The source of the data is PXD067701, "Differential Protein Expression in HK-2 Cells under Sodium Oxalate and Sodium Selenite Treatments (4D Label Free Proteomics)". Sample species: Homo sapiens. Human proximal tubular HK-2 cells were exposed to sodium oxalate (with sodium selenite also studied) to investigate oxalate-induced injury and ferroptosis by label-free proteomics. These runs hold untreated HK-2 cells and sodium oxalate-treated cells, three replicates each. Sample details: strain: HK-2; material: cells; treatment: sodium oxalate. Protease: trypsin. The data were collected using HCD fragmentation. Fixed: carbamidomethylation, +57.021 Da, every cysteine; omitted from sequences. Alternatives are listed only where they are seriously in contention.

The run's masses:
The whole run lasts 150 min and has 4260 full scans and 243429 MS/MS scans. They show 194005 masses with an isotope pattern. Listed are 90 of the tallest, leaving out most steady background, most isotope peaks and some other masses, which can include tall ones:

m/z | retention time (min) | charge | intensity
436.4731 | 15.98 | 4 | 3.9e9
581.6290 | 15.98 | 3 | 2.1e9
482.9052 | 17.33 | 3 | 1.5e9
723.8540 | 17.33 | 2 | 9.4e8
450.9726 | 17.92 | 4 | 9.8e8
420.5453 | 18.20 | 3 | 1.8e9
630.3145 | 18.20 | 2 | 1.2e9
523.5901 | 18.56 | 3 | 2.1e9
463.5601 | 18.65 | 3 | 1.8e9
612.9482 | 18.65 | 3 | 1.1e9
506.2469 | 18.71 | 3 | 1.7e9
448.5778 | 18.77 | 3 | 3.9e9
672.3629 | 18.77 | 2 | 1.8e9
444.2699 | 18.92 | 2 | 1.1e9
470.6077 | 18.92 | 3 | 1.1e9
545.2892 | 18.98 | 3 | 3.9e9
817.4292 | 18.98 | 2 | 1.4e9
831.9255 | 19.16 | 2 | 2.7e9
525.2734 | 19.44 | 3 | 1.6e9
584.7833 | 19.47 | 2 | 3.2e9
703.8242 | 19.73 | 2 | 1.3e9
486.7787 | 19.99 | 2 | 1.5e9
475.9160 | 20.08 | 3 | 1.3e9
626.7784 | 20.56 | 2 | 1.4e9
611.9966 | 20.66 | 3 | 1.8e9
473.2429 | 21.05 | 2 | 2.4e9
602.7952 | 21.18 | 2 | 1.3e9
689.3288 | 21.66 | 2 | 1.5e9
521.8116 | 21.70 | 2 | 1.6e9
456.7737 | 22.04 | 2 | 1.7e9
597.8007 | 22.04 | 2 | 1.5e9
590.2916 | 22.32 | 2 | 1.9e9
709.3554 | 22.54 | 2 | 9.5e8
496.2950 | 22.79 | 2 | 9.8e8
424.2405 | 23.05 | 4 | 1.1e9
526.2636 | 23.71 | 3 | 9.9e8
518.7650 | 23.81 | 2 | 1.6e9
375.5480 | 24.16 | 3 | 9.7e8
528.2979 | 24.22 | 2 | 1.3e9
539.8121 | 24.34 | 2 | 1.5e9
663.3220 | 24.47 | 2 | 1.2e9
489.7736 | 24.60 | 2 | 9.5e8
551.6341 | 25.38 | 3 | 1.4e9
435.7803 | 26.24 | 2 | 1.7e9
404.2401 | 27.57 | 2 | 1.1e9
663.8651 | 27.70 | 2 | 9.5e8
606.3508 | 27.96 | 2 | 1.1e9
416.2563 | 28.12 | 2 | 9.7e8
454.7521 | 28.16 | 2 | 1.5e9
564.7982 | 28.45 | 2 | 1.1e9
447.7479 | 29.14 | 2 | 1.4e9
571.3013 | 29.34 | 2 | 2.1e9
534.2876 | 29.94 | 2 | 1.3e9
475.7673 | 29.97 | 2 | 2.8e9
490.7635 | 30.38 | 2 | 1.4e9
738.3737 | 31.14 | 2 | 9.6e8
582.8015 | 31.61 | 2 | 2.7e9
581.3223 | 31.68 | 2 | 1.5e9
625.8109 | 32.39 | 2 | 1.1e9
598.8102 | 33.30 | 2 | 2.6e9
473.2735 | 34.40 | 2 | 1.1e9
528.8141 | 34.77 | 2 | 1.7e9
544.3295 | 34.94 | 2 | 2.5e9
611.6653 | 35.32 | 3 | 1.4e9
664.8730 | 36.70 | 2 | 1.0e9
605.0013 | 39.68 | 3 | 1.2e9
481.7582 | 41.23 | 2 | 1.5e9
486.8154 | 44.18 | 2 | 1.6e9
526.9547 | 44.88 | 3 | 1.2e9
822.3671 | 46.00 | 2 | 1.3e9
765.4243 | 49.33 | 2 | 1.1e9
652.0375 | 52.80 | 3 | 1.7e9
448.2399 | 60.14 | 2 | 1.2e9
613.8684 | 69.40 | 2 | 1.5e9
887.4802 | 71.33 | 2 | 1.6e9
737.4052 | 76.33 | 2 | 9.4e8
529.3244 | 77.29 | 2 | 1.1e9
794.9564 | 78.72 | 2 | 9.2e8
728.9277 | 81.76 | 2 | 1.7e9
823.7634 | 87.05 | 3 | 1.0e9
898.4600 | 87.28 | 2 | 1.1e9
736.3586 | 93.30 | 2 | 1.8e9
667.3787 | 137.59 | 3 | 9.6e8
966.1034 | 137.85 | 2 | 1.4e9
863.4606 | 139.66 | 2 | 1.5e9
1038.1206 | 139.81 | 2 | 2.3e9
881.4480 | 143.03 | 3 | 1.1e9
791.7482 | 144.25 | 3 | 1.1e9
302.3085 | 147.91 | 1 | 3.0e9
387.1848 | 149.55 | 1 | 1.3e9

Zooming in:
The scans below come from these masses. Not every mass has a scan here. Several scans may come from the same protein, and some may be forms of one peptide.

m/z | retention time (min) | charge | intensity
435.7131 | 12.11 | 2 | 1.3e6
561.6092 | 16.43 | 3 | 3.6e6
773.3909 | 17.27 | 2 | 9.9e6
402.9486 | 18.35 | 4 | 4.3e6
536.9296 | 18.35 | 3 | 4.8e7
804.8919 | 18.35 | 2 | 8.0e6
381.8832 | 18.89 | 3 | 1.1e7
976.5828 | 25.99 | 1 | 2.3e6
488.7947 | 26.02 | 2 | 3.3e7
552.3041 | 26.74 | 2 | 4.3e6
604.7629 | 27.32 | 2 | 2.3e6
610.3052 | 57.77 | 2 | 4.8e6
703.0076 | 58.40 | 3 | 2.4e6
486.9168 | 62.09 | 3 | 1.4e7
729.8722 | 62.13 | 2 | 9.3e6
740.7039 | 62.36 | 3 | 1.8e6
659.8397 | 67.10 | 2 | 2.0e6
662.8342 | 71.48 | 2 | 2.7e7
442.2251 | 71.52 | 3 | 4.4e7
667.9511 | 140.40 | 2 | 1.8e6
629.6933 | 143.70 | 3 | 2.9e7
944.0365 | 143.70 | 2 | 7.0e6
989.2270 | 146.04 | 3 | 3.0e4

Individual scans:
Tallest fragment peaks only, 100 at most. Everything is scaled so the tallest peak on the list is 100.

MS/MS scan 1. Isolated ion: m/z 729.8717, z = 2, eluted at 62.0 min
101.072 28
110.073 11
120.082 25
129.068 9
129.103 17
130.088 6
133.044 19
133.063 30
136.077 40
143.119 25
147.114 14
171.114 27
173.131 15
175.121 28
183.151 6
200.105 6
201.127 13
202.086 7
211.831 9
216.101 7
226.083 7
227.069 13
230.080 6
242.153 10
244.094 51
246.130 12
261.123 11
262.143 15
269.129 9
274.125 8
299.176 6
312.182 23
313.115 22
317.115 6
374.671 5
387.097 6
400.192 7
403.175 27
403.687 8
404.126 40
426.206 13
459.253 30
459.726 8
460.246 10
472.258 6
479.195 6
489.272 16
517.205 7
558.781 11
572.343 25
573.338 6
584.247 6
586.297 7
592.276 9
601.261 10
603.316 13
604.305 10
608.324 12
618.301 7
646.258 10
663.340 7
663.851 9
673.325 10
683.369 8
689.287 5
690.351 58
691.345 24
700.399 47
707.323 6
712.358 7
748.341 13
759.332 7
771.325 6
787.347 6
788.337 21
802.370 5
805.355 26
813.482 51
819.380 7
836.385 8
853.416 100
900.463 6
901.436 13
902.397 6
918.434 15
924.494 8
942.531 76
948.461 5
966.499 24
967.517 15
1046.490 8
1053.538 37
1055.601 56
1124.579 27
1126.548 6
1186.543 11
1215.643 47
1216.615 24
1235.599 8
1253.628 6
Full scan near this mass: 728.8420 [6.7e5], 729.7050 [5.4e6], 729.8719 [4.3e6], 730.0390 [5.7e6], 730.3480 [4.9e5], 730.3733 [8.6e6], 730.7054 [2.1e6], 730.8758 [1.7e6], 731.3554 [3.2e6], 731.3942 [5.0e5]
Plausible peptides:
* DQCLELQLFHR | 99%
From: Spectrin alpha chain, non-erythrocytic 1 (SPTAN1, Q13813)
Identified fragments: 175.121 y(1), 312.182 y(2), 459.253 y(3), 572.343 y(4), 700.399 y(5), 813.482 y(6), 942.531 y(7), 1055.601 y(8), 1215.643 y(9), 608.324 y(9) 2+, 244.094 b(2), 404.126 b(3), 517.205 b(4), 646.258 b(5), 759.332 b(6), 683.369 y(5)-NH3, 924.494 y(7)-H2O, 663.340 y(10)-H2O 2+, 663.851 y(10)-NH3 2+, 226.083 b(2)-H2O, 227.069 b(2)-NH3, 387.097 b(3)-NH3, 216.101 a(2), 101.072 immonium Q, 110.073 immonium H, 120.082 immonium F, 133.044 immonium C(cam)

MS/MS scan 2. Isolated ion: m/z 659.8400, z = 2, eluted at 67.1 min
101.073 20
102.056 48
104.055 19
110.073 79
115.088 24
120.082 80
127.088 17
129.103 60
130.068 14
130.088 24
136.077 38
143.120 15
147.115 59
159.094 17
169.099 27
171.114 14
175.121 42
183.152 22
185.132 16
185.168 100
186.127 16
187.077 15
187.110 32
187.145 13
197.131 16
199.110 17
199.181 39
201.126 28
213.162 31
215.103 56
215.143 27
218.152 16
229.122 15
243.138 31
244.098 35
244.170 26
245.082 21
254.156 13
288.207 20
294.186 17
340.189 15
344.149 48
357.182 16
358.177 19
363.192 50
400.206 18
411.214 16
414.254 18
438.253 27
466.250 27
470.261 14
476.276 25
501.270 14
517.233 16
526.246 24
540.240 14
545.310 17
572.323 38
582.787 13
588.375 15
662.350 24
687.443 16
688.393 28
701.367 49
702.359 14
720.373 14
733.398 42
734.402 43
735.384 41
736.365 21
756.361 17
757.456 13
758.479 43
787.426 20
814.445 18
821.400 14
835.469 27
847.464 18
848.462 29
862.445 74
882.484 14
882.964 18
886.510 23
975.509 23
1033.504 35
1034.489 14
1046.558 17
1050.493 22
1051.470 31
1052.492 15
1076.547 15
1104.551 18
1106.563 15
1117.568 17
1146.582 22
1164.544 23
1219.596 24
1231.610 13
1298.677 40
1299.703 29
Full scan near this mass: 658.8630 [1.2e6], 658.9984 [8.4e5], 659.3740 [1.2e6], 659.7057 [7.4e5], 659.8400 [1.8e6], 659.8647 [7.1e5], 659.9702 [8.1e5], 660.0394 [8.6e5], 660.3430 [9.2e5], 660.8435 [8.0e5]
Plausible peptides:
* VDEIEAWISEK | 99%
From: Spectrin alpha chain, non-erythrocytic 1 (SPTAN1, Q13813)
Identified fragments: 147.115 y(1), 363.192 y(3), 476.276 y(4), 662.350 y(5), 733.398 y(6), 862.445 y(7), 975.509 y(8), 1104.551 y(9), 1219.596 y(10), 215.103 b(2), 344.149 b(3), 129.103 y(1)-H2O, 130.088 y(1)-NH3, 187.110 a(2), 102.056 immonium E, 159.094 immonium W

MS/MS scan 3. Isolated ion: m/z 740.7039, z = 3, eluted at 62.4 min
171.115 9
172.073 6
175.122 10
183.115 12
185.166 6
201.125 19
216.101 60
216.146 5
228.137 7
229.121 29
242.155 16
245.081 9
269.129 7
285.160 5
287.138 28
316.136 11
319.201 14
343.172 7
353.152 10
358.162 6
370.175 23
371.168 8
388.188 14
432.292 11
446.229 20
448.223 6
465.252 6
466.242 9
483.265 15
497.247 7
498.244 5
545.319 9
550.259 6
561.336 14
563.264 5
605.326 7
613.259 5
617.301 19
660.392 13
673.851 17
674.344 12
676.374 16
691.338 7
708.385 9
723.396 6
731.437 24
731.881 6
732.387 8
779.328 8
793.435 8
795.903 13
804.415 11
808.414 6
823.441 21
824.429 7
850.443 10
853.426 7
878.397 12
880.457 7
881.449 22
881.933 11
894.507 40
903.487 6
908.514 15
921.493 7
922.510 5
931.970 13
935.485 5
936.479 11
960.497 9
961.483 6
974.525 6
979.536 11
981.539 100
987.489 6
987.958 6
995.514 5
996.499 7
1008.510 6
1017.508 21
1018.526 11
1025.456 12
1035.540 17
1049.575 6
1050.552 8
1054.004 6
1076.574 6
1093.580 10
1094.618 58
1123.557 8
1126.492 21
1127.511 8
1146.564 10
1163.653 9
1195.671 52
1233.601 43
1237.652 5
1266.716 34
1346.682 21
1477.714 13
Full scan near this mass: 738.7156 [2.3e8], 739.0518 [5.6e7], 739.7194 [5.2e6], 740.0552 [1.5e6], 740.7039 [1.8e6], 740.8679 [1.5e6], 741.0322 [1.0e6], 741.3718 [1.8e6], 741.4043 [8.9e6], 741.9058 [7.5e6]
Plausible peptides:
* LDETGNLMISEGHFASETIR | 99%
From: Spectrin alpha chain, non-erythrocytic 1 (SPTAN1, Q13813)
Identified fragments: 175.122 y(1), 605.326 y(5), 676.374 y(6), 823.441 y(7), 960.497 y(8), 1017.508 y(9), 1146.564 y(10), 1233.601 y(11), 617.301 y(11) 2+, 1346.682 y(12), 673.851 y(12) 2+, 1477.714 y(13), 795.903 y(14) 2+, 881.449 y(16) 2+, 931.970 y(17) 2+, 996.499 y(18) 2+, 1054.004 y(19) 2+, 229.121 b(2), 358.162 b(3), 987.489 b(9), 987.958 y(18)-NH3 2+, 613.259 b(6)-NH3, 201.125 a(2), 285.160 int GNL

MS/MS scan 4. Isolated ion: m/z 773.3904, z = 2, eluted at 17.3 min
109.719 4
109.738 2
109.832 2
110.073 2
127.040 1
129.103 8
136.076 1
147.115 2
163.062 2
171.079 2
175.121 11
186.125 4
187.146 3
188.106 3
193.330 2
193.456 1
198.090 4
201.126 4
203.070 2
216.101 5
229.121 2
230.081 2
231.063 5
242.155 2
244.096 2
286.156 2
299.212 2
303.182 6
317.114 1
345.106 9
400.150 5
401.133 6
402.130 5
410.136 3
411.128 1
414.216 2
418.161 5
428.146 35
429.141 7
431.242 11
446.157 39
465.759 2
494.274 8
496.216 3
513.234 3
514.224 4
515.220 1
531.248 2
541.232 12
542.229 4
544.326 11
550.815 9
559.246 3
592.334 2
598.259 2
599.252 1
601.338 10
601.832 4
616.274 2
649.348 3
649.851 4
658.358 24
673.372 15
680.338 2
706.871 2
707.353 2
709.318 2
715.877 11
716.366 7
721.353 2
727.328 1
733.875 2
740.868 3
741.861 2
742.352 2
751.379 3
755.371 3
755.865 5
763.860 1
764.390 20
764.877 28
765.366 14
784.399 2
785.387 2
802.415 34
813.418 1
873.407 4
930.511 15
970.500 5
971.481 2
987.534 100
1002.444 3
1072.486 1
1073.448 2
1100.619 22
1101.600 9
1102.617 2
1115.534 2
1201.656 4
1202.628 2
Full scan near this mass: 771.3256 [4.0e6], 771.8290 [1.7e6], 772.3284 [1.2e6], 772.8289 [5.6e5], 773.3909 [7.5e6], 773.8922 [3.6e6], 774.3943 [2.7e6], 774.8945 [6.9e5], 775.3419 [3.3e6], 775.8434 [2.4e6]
Plausible peptides:
* DDNTIGKEEIQQR | 99%
From: Spectrin alpha chain, non-erythrocytic 1 (SPTAN1, Q13813)
Identified fragments: 175.121 y(1), 303.182 y(2), 431.242 y(3), 544.326 y(4), 673.372 y(5), 802.415 y(6), 930.511 y(7), 465.759 y(7) 2+, 987.534 y(8), 494.274 y(8) 2+, 1100.619 y(9), 550.815 y(9) 2+, 1201.656 y(10), 601.338 y(10) 2+, 658.358 y(11) 2+, 715.877 y(12) 2+, 231.063 b(2), 345.106 b(3), 446.157 b(4), 559.246 b(5), 873.407 b(8), 1002.444 b(9), 1115.534 b(10), 286.156 y(2)-NH3, 414.216 y(3)-NH3, 784.399 y(6)-H2O, 785.387 y(6)-NH3, 970.500 y(8)-NH3, 592.334 y(10)-H2O 2+, 649.348 y(11)-H2O 2+, 649.851 y(11)-NH3 2+, 706.871 y(12)-H2O 2+, 707.353 y(12)-NH3 2+, 428.146 b(4)-H2O, 541.232 b(5)-H2O, 598.259 b(6)-H2O, 727.328 b(7)-NH3, 203.070 a(2), 317.114 a(3), 418.161 a(4), 531.248 a(5), 764.390 precursor-H2O 2+, 764.877 precursor-NH3 2+, 186.125 int GK, 188.106 int NT-CO, 198.090 int NT-H2O, 216.101 int NT, 230.081 int DN, 242.155 int IQ, 299.212 int IGK

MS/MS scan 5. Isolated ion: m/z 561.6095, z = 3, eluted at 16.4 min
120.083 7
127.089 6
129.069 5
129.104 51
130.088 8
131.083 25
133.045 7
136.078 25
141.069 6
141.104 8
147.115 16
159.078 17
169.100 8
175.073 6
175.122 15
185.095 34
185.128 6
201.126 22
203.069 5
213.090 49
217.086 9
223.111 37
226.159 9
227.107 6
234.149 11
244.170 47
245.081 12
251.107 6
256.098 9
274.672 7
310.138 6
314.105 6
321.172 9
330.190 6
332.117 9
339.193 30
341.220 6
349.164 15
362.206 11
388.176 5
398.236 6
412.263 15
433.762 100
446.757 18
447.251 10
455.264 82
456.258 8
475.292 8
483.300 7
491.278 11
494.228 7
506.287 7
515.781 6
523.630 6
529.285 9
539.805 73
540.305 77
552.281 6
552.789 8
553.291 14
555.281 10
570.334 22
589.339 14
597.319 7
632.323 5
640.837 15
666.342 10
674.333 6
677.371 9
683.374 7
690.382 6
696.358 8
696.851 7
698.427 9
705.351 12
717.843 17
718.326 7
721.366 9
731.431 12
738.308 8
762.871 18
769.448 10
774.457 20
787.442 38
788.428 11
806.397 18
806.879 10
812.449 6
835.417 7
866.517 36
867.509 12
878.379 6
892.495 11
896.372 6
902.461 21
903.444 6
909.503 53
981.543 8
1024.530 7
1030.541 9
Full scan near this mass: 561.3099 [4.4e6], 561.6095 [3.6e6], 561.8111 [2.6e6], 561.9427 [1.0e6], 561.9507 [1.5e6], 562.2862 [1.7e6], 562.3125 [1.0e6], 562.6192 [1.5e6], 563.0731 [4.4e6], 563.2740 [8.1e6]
Plausible peptides:
* ASDESYKDPTNIQSK | 99%
From: Spectrin alpha chain, non-erythrocytic 1 (SPTAN1, Q13813)
Identified fragments: 147.115 y(1), 234.149 y(2), 362.206 y(3), 475.292 y(4), 589.339 y(5), 690.382 y(6), 787.442 y(7), 902.461 y(8), 1030.541 y(9), 515.781 y(9) 2+, 597.319 y(10) 2+, 640.837 y(11) 2+, 705.351 y(12) 2+, 762.871 y(13) 2+, 806.397 y(14) 2+, 159.078 b(2), 896.372 b(8), 129.104 y(1)-H2O, 130.088 y(1)-NH3, 632.323 y(11)-NH3 2+, 696.358 y(12)-H2O 2+, 696.851 y(12)-NH3 2+, 141.069 b(2)-H2O, 256.098 b(3)-H2O, 131.083 a(2), 136.078 immonium Y

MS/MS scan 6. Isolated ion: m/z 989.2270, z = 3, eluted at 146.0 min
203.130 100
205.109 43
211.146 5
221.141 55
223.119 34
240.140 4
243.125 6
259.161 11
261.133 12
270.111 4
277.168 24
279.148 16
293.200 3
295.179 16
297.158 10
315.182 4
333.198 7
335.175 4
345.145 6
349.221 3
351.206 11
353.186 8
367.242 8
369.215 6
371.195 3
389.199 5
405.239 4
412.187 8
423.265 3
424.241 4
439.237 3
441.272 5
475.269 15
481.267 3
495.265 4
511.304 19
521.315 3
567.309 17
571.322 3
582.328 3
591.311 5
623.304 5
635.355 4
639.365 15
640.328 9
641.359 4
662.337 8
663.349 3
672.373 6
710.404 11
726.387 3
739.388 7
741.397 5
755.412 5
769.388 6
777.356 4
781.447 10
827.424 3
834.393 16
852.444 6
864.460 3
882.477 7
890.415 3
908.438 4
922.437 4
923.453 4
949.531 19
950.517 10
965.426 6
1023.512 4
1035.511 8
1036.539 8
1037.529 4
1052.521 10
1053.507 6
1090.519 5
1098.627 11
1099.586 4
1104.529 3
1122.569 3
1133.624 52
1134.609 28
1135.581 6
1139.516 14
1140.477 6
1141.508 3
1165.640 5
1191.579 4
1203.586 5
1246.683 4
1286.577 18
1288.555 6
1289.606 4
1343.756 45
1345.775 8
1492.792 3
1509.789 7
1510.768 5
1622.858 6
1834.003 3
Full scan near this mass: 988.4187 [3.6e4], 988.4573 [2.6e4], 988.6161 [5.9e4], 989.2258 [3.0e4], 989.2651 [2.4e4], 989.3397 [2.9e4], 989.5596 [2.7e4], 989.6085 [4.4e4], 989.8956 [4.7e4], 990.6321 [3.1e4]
Plausible peptides:
* GPDAAPFLLGLLTNELPLPSPAAAGAPPAAR | 99%
From: Iron-sulfur cluster assembly factor IBA57, mitochondrial (IBA57, Q5T440)
Identified fragments: 511.304 y(5), 582.328 y(6), 639.365 y(7), 710.404 y(8), 781.447 y(9), 949.531 y(11), 475.269 y(11) 2+, 1036.539 y(12), 1133.624 y(13), 567.309 y(13) 2+, 1246.683 y(14), 1343.756 y(15), 672.373 y(15) 2+, 270.111 b(3), 412.187 b(5), 769.388 b(8), 882.477 b(9), 1165.640 b(12), 1509.789 b(15), 1622.858 b(16), 864.460 b(9)-H2O, 1492.792 b(15)-NH3, 741.397 a(8), 297.158 int AGAP, 345.145 int TNE, 353.186 int PSPA

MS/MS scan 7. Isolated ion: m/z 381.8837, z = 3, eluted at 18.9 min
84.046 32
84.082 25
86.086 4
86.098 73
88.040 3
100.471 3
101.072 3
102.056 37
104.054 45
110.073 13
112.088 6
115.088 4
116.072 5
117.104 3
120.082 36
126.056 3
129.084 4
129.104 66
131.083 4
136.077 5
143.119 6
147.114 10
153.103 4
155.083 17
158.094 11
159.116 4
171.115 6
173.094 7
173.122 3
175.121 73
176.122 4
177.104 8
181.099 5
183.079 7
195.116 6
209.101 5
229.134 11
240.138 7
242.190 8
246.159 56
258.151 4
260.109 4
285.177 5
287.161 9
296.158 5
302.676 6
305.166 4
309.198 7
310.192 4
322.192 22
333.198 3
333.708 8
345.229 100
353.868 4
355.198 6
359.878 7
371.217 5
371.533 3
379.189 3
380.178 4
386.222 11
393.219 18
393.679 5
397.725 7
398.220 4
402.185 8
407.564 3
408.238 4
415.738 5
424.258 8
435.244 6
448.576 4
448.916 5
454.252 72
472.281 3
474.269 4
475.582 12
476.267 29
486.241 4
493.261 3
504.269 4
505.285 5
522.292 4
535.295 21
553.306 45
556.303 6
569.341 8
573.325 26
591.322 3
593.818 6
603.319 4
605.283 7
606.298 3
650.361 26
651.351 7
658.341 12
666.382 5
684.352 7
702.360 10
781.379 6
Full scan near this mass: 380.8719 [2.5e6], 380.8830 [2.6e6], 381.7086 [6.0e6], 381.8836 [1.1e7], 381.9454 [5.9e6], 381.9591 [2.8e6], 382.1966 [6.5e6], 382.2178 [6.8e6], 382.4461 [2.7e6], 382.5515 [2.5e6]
Plausible peptides:
* EALKEPMVAR | 99%
From: Spectrin alpha chain, non-erythrocytic 1 (SPTAN1, Q13813)
Identified fragments: 175.121 y(1), 246.159 y(2), 345.229 y(3), 476.267 y(4), 573.325 y(5), 287.161 y(5) 2+, 702.360 y(6), 415.738 y(7) 2+, 472.281 y(8) 2+, 158.094 y(1)-NH3, 229.134 y(2)-NH3, 556.303 y(5)-NH3, 684.352 y(6)-H2O, 183.079 b(2)-H2O, 296.158 b(3)-H2O, 424.258 b(4)-H2O, 553.306 b(5)-H2O, 650.361 b(6)-H2O, 651.351 b(6)-NH3, 102.056 a(1), 173.094 a(2), 143.119 int VA-CO, 171.115 int VA, 242.190 int LK, 486.241 int KEPM, 84.046 immonium E-H2O, 84.082 immonium K-NH3, 86.098 immonium L/I, 104.054 immonium M, 112.088 immonium R-NH3

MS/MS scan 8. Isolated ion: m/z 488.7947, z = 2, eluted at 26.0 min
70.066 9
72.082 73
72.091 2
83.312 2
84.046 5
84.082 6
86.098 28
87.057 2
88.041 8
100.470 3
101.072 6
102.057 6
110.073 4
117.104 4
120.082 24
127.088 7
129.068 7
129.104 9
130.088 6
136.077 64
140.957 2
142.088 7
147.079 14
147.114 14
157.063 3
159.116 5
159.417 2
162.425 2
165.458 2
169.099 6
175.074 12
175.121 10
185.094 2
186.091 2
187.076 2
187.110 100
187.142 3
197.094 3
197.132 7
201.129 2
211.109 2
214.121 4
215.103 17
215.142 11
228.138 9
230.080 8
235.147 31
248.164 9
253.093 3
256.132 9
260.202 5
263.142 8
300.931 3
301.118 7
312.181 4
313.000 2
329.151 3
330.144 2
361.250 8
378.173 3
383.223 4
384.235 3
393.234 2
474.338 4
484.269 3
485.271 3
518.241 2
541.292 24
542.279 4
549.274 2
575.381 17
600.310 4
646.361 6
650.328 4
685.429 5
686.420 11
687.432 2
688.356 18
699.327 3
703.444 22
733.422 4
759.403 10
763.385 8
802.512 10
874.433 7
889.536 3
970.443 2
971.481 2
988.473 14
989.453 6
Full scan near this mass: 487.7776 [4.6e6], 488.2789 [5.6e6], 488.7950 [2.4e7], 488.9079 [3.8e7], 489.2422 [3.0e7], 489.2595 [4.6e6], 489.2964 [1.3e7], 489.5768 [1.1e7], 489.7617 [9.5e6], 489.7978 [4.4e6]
Plausible peptides:
* SSVQTLLTK | 99%
From: Spectrin alpha chain, non-erythrocytic 1 (SPTAN1, Q13813)
Identified fragments: 147.114 y(1), 248.164 y(2), 361.250 y(3), 474.338 y(4), 575.381 y(5), 703.444 y(6), 802.512 y(7), 175.074 b(2), 129.104 y(1)-H2O, 130.088 y(1)-NH3, 685.429 y(6)-H2O, 686.420 y(6)-NH3, 157.063 b(2)-H2O, 256.132 b(3)-H2O, 147.079 a(2), 72.082 immonium V, 84.046 immonium Q-NH3, 84.082 immonium K-NH3, 86.098 immonium L/I, 101.072 immonium Q

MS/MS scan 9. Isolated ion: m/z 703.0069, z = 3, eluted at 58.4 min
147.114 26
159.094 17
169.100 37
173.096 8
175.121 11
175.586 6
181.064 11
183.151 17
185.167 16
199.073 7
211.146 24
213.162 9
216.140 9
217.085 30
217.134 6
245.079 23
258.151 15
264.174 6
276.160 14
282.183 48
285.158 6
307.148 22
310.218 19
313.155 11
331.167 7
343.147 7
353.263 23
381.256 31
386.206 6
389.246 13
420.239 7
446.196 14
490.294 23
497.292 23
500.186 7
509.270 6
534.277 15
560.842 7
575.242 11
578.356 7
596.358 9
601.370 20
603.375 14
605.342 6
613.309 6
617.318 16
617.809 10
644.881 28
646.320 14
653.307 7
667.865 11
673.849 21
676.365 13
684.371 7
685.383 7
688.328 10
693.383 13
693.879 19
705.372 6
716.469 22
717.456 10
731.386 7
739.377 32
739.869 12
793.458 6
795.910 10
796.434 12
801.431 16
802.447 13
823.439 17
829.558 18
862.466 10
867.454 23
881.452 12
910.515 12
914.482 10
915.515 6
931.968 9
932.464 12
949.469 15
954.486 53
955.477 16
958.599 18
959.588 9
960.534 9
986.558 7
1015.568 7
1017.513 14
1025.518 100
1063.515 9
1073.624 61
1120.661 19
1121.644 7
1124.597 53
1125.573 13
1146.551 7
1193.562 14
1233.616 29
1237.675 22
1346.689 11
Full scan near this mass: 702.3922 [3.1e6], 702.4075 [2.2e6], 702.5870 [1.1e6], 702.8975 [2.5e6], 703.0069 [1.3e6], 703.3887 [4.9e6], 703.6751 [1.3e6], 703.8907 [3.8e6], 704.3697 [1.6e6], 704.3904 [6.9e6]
Compared with scan 3, the neutral mass is about 113.09 Da lighter. Shared peaks include that scan's y(9), y(10), y(11), y(12), y(12) 2+, y(14) 2+, y(16) 2+ and y(17) 2+. Shifted by that mass: scan 3's b(3) to 245.079 (b(2) here).
Plausible peptides:
* DETGNLMISEGHFASETIR | 90%
From: Spectrin alpha chain, non-erythrocytic 1 (SPTAN1, Q13813)
Identified fragments: 175.121 y(1), 389.246 y(3), 605.342 y(5), 676.365 y(6), 823.439 y(7), 1017.513 y(9), 509.270 y(9) 2+, 1146.551 y(10), 1233.616 y(11), 1346.689 y(12), 673.849 y(12) 2+, 739.377 y(13) 2+, 795.910 y(14) 2+, 881.452 y(16) 2+, 931.968 y(17) 2+, 245.079 b(2), 217.085 a(2), 932.464 y(17) 2+ isotope

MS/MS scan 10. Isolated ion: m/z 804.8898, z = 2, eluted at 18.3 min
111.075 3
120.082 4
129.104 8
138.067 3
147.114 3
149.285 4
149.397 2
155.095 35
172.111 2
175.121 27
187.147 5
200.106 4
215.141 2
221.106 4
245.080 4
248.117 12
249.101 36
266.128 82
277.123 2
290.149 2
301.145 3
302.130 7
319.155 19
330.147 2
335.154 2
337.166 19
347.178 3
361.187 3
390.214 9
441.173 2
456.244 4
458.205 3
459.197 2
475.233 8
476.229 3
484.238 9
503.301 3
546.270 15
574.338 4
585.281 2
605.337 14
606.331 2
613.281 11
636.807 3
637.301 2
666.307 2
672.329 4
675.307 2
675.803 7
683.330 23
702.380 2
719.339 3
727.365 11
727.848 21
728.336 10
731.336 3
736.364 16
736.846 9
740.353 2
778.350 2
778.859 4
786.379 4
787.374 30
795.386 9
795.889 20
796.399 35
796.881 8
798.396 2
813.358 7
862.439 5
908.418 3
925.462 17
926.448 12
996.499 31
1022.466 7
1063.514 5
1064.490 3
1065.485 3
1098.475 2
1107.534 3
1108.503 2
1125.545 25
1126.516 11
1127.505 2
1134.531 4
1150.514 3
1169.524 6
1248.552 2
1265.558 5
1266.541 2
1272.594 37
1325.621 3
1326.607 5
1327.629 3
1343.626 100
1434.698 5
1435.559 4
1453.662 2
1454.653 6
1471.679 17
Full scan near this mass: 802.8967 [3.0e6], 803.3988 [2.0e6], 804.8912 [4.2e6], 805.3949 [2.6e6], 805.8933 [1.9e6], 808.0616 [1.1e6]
Plausible peptides:
* HQAFEAELHANADR | 99%
From: Spectrin alpha chain, non-erythrocytic 1 (SPTAN1, Q13813)
Identified fragments: 175.121 y(1), 290.149 y(2), 361.187 y(3), 475.233 y(4), 546.270 y(5), 683.330 y(6), 796.399 y(7), 925.462 y(8), 996.499 y(9), 1125.545 y(10), 1272.594 y(11), 636.807 y(11) 2+, 1343.626 y(12), 672.329 y(12) 2+, 736.364 y(13) 2+, 266.128 b(2), 337.166 b(3), 484.238 b(4), 613.281 b(5), 813.358 b(7), 926.448 b(8), 1063.514 b(9), 1134.531 b(10), 458.205 y(4)-NH3, 908.418 y(8)-NH3, 1107.534 y(10)-H2O, 1108.503 y(10)-NH3, 1325.621 y(12)-H2O, 1326.607 y(12)-NH3, 727.365 y(13)-H2O 2+, 727.848 y(13)-NH3 2+, 248.117 b(2)-H2O, 249.101 b(2)-NH3, 319.155 b(3)-H2O, 666.307 b(6)-H2O, 456.244 a(4), 585.281 a(5), 795.889 precursor-H2O 2+, 172.111 int QA-CO, 200.106 int QA, 277.123 int FE, 347.178 int QAF, 120.082 immonium F

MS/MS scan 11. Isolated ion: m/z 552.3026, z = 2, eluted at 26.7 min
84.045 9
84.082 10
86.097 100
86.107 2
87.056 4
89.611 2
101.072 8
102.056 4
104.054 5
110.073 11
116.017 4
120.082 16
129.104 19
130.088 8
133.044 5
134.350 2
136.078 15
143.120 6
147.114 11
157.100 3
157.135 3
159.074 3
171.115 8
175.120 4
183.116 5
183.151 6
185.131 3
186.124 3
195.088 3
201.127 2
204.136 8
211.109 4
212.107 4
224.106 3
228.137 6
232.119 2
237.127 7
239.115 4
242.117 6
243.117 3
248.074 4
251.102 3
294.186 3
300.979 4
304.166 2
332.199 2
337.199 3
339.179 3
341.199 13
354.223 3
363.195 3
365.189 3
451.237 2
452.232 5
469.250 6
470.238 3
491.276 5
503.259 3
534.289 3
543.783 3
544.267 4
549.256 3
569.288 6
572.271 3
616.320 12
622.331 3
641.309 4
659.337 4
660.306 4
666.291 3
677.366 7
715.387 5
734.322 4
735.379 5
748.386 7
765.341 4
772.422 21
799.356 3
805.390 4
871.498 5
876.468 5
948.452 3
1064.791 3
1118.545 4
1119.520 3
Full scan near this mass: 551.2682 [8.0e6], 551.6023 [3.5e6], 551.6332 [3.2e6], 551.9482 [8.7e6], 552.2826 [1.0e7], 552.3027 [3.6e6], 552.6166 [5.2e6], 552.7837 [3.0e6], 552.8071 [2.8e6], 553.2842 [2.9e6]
Plausible peptides:
* LNQAWSSLGK | 99%
From: Spectrin alpha chain, non-erythrocytic 1 (SPTAN1, Q13813)
Identified fragments: 147.114 y(1), 204.136 y(2), 491.276 y(5), 677.366 y(6), 339.179 y(6) 2+, 748.386 y(7), 876.468 y(8), 228.137 b(2), 129.104 y(1)-H2O, 130.088 y(1)-NH3, 186.124 y(2)-H2O, 211.109 b(2)-NH3, 543.783 precursor-NH3 2+, 84.045 immonium Q-NH3, 84.082 immonium K-NH3, 86.097 immonium L/I, 87.056 immonium N, 101.072 immonium Q

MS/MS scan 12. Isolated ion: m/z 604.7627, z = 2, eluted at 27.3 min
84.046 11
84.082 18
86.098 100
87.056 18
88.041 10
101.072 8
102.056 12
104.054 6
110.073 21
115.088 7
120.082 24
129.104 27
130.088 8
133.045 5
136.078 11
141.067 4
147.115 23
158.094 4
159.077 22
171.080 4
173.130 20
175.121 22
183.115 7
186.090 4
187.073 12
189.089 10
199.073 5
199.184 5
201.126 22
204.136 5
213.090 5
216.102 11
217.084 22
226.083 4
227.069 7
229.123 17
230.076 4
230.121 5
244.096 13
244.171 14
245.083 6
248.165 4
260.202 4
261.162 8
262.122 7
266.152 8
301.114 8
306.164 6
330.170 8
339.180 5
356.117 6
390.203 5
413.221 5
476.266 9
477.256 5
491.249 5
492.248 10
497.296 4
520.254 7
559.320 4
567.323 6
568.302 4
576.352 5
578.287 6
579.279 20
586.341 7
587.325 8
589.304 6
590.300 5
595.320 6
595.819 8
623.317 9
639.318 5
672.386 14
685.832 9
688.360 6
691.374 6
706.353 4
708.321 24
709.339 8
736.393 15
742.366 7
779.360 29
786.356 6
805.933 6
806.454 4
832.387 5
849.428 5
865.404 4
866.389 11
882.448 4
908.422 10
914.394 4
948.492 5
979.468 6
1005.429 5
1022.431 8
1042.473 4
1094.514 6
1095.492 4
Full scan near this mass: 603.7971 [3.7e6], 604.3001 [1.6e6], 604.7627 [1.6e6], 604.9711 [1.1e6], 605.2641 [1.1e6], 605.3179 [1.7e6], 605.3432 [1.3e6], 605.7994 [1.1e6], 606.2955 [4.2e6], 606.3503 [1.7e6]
Plausible peptides:
* DANEAESWMR | 99%
From: Spectrin alpha chain, non-erythrocytic 1 (SPTAN1, Q13813)
Identified fragments: 175.121 y(1), 306.164 y(2), 492.248 y(3), 579.279 y(4), 708.321 y(5), 779.360 y(6), 187.073 b(2), 301.114 b(3), 158.094 y(1)-NH3, 1005.429 y(8)-NH3, 88.041 a(1), 159.077 a(2), 84.046 immonium E-H2O, 87.056 immonium N, 102.056 immonium E, 104.054 immonium M

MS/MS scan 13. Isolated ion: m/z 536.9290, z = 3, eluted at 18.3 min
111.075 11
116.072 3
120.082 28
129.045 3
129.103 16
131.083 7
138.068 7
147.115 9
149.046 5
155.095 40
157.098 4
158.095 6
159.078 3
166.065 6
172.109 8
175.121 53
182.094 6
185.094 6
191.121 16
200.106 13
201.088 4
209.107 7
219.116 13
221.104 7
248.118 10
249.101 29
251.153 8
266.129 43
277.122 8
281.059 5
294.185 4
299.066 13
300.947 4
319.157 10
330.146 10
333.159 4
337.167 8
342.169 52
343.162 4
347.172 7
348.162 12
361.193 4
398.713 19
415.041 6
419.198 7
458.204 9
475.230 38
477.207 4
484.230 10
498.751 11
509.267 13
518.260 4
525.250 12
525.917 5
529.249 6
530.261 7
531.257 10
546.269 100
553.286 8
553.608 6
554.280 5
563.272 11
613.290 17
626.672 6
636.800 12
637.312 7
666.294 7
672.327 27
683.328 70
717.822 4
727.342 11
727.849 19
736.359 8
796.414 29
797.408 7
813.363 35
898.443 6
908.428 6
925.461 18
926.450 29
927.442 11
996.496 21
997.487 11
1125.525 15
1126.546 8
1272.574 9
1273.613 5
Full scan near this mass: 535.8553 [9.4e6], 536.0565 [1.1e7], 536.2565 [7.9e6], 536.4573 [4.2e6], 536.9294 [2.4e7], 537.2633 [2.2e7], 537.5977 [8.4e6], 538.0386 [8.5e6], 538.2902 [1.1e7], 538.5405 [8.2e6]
Same neutral mass as scan 10, at another charge and at about the same time. Recurring here: scan 10's y(6), y(7), y(8), y(9), y(10), y(11) 2+, y(12) 2+ and y(13) 2+.
Plausible peptides:
* HQAFEAELHANADR | 99%
From: Spectrin alpha chain, non-erythrocytic 1 (SPTAN1, Q13813)
Identified fragments: 175.121 y(1), 361.193 y(3), 475.230 y(4), 546.269 y(5), 683.328 y(6), 342.169 y(6) 2+, 796.414 y(7), 398.713 y(7) 2+, 925.461 y(8), 996.496 y(9), 498.751 y(9) 2+, 1125.525 y(10), 563.272 y(10) 2+, 636.800 y(11) 2+, 672.327 y(12) 2+, 736.359 y(13) 2+, 266.129 b(2), 337.167 b(3), 484.230 b(4), 613.290 b(5), 813.363 b(7), 926.450 b(8), 717.822 b(13) 2+, 158.095 y(1)-NH3, 458.204 y(4)-NH3, 529.249 y(5)-NH3, 333.159 y(6)-H2O 2+, 727.342 y(13)-H2O 2+, 727.849 y(13)-NH3 2+, 248.118 b(2)-H2O, 249.101 b(2)-NH3, 319.157 b(3)-H2O, 666.294 b(6)-H2O, 908.428 b(8)-H2O, 531.257 precursor-NH3 3+, 172.109 int QA-CO, 191.121 int AF-CO, 200.106 int QA, 201.088 int EA, 209.107 int HA, 219.116 int AF, 251.153 int LH, 277.122 int FE, 330.146 int AFE-H2O, 347.172 int QAF, 348.162 int AFE, 419.198 int AFEA, 120.082 immonium F

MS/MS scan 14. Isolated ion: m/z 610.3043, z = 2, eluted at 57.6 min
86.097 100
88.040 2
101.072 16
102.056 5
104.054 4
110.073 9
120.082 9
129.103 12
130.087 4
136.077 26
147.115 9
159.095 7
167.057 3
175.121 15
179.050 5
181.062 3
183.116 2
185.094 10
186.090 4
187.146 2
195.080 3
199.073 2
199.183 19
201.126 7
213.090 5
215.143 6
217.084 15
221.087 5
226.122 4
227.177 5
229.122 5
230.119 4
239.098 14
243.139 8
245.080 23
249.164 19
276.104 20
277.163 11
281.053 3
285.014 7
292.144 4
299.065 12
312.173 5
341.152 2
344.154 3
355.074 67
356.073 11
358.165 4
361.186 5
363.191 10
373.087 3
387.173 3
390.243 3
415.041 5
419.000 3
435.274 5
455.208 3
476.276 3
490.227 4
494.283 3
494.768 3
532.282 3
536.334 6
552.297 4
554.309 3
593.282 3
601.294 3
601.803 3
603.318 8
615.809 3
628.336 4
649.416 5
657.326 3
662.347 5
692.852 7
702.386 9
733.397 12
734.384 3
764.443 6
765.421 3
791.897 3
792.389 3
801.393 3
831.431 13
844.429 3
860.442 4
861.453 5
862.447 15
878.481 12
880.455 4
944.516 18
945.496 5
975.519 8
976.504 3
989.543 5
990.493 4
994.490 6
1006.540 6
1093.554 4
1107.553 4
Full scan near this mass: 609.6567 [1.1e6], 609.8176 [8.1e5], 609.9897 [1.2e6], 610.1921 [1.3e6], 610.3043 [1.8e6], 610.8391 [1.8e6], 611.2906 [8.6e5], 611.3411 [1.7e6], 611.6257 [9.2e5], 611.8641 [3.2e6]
Against scan 2, this peptide measures about 99.07 Da lighter. Recurring here: scan 2's y(1), y(3), y(4), y(5), y(6), y(7) and y(8). Shifted by that mass: scan 2's b(3) to 245.080 (b(2) here).
Plausible peptides:
* DEIEAWISEK | 95%
From: Spectrin alpha chain, non-erythrocytic 1 (SPTAN1, Q13813)
Identified fragments: 147.115 y(1), 363.191 y(3), 476.276 y(4), 662.347 y(5), 733.397 y(6), 862.447 y(7), 975.519 y(8), 245.080 b(2), 358.165 b(3), 129.103 y(1)-H2O, 130.087 y(1)-NH3, 844.429 y(7)-H2O, 88.040 a(1), 217.084 a(2), 601.294 precursor-H2O 2+, 387.173 int EAW, 86.097 immonium L/I, 102.056 immonium E, 159.095 immonium W

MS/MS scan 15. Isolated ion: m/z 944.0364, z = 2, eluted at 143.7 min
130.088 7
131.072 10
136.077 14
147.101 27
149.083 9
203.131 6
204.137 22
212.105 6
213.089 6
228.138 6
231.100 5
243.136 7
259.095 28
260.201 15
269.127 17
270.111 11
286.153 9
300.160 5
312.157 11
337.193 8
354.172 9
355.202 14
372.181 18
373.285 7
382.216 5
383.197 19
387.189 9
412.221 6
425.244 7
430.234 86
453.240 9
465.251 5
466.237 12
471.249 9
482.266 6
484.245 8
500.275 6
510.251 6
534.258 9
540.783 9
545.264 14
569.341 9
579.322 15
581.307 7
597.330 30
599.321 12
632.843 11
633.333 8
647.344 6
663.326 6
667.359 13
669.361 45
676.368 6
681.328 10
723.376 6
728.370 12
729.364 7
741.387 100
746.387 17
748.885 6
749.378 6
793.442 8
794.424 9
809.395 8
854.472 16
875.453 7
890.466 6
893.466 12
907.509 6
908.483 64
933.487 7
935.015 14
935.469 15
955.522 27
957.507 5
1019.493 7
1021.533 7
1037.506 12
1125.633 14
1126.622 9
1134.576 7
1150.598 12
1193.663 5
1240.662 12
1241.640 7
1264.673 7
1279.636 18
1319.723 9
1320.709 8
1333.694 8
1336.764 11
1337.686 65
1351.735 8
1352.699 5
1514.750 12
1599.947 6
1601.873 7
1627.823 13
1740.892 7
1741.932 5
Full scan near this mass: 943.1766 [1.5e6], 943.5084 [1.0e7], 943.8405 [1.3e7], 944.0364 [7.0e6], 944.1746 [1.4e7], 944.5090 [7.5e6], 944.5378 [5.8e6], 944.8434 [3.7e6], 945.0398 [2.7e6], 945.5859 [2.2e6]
Plausible peptides:
* ERPPNPIEFLASYLLK | 99%
From: Protein dpy-30 homolog (DPY30, Q9C005)
Identified fragments: 260.201 y(2), 373.285 y(3), 1601.873 y(14), 286.153 b(2), 383.197 b(3), 933.487 b(8), 540.783 b(9) 2+, 1193.663 b(10), 597.330 b(10) 2+, 1264.673 b(11), 632.843 b(11) 2+, 1351.735 b(12), 676.368 b(12) 2+, 1514.750 b(13), 1627.823 b(14), 130.088 y(1)-NH3, 269.127 b(2)-NH3, 1333.694 b(12)-H2O, 667.359 b(12)-H2O 2+, 748.885 b(13)-H2O 2+, 749.378 b(13)-NH3 2+, 355.202 a(3), 935.015 precursor-H2O 2+, 136.077 immonium Y

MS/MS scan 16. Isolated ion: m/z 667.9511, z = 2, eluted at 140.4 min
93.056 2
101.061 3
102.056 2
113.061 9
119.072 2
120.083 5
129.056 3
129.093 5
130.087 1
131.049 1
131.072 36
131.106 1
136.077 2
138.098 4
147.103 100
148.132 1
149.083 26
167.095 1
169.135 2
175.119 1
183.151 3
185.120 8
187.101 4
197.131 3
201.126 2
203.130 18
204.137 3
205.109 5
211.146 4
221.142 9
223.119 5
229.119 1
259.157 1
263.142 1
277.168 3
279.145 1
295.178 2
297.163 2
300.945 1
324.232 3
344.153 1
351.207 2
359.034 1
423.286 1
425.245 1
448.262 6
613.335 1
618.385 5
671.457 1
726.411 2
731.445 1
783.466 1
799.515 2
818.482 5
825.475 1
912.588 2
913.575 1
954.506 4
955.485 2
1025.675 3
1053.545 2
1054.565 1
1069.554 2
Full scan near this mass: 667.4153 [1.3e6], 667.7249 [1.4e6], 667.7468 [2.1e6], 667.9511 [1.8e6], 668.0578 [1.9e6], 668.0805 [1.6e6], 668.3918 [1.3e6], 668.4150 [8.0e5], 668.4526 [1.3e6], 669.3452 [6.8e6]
Plausible peptides:
* VPILLQGLAVLAK | 65%
* anything else | 35%
From: Protein dpy-30 homolog (DPY30, Q9C005), if the peptide is right
Identified fragments: 671.457 y(7), 799.515 y(8), 912.588 y(9), 1025.675 y(10), 197.131 b(2), 130.087 y(1)-NH3, 201.126 y(2)-NH3, 169.135 a(2)

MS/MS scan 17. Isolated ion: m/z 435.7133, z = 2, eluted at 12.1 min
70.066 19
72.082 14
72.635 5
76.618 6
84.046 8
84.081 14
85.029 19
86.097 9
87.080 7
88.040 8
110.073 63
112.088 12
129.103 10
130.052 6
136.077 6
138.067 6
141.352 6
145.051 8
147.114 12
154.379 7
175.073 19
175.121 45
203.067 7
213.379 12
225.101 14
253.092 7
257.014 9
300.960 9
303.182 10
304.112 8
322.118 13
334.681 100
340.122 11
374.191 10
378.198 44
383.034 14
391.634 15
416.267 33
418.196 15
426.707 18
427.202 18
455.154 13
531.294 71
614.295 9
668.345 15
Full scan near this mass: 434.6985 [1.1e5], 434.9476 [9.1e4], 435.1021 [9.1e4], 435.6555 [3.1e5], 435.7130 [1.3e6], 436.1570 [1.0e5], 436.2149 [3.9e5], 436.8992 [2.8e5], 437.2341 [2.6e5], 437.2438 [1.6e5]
Plausible peptides:
* DSHDLQR | 99%
From: Spectrin alpha chain, non-erythrocytic 1 (SPTAN1, Q13813)
Identified fragments: 175.121 y(1), 303.182 y(2), 416.267 y(3), 531.294 y(4), 668.345 y(5), 334.681 y(5) 2+, 378.198 y(6) 2+, 203.067 b(2), 340.122 b(3), 455.154 b(4), 322.118 b(3)-H2O, 88.040 a(1), 175.073 a(2), 426.707 precursor-H2O 2+, 427.202 precursor-NH3 2+, 225.101 int SH, 84.046 immonium Q-NH3, 86.097 immonium L/I, 110.073 immonium H, 112.088 immonium R-NH3

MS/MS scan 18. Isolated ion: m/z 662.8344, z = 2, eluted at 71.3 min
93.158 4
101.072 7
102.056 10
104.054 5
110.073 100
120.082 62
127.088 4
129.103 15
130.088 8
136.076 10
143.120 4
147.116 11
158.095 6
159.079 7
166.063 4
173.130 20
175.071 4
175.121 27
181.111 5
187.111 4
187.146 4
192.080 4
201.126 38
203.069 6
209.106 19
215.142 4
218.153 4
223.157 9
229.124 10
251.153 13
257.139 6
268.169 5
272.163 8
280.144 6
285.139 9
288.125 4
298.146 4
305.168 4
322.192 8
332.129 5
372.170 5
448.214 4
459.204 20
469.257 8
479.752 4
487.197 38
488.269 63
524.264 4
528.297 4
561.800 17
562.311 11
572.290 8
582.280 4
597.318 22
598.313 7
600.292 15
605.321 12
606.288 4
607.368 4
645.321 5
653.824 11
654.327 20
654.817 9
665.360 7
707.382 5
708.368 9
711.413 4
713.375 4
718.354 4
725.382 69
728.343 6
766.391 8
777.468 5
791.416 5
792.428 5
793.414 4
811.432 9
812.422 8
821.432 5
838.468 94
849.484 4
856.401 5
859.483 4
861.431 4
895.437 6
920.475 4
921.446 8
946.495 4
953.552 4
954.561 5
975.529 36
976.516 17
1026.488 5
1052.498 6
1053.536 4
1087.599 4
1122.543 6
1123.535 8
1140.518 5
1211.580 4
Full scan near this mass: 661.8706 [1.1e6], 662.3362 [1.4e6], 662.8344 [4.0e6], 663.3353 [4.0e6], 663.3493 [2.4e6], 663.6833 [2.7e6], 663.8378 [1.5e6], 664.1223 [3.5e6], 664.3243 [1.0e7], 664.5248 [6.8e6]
Plausible peptides:
* DSFHLQQFFR | 99%
From: Spectrin alpha chain, non-erythrocytic 1 (SPTAN1, Q13813)
Identified fragments: 175.121 y(1), 322.192 y(2), 469.257 y(3), 597.318 y(4), 725.382 y(5), 838.468 y(6), 975.529 y(7), 488.269 y(7) 2+, 561.800 y(8) 2+, 605.321 y(9) 2+, 203.069 b(2), 487.197 b(4), 600.292 b(5), 728.343 b(6), 856.401 b(7), 158.095 y(1)-NH3, 305.168 y(2)-NH3, 708.368 y(5)-NH3, 821.432 y(6)-NH3, 479.752 y(7)-NH3 2+, 332.129 b(3)-H2O, 582.280 b(5)-H2O, 175.071 a(2), 459.204 a(4), 572.290 a(5), 653.824 precursor-H2O 2+, 654.327 precursor-NH3 2+, 223.157 int HL-CO, 251.153 int HL, 285.139 int FH, 372.170 int SFH, 101.072 immonium Q, 110.073 immonium H, 120.082 immonium F

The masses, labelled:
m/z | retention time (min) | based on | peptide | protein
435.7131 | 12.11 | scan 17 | DSHDLQR | SPTAN1
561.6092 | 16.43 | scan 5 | ASDESYKDPTNIQSK | SPTAN1
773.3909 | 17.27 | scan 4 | DDNTIGKEEIQQR | SPTAN1
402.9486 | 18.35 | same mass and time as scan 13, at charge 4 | HQAFEAELHANADR | SPTAN1
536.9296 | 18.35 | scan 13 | HQAFEAELHANADR | SPTAN1
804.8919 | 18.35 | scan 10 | HQAFEAELHANADR | SPTAN1
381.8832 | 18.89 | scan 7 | EALKEPMVAR | SPTAN1
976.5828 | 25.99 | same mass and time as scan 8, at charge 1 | SSVQTLLTK | SPTAN1
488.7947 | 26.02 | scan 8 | SSVQTLLTK | SPTAN1
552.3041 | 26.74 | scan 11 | LNQAWSSLGK | SPTAN1
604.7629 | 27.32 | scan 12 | DANEAESWMR | SPTAN1
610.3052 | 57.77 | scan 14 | DEIEAWISEK | SPTAN1
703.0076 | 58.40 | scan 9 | DETGNLMISEGHFASETIR | SPTAN1
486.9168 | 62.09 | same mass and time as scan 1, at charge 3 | DQCLELQLFHR | SPTAN1
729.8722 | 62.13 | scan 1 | DQCLELQLFHR | SPTAN1
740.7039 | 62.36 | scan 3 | LDETGNLMISEGHFASETIR | SPTAN1
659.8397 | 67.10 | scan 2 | VDEIEAWISEK | SPTAN1
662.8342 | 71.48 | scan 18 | DSFHLQQFFR | SPTAN1
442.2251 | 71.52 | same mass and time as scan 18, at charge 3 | DSFHLQQFFR | SPTAN1
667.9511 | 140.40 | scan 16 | VPILLQGLAVLAK (uncertain) | DPY30, if the peptide is right
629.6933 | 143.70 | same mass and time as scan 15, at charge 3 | ERPPNPIEFLASYLLK | DPY30
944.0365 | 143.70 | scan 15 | ERPPNPIEFLASYLLK | DPY30
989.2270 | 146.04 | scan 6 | GPDAAPFLLGLLTNELPLPSPAAAGAPPAAR | IBA57

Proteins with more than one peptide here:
- Scans 1, 2, 3, 4, 5, 7, 8, 9, 10, 11, 12, 13, 14, 17 and 18: 14 peptides of Spectrin alpha chain, non-erythrocytic 1 (SPTAN1, Q13813). These scans cover residues 102-121, 571-580, 767-776, 898-907, 1317-1326, 1337-1343, 1442-1452, 1560-1570, 1574-1588, 1592-1605, 1832-1844 and 2009-2017 of its 2472 residues.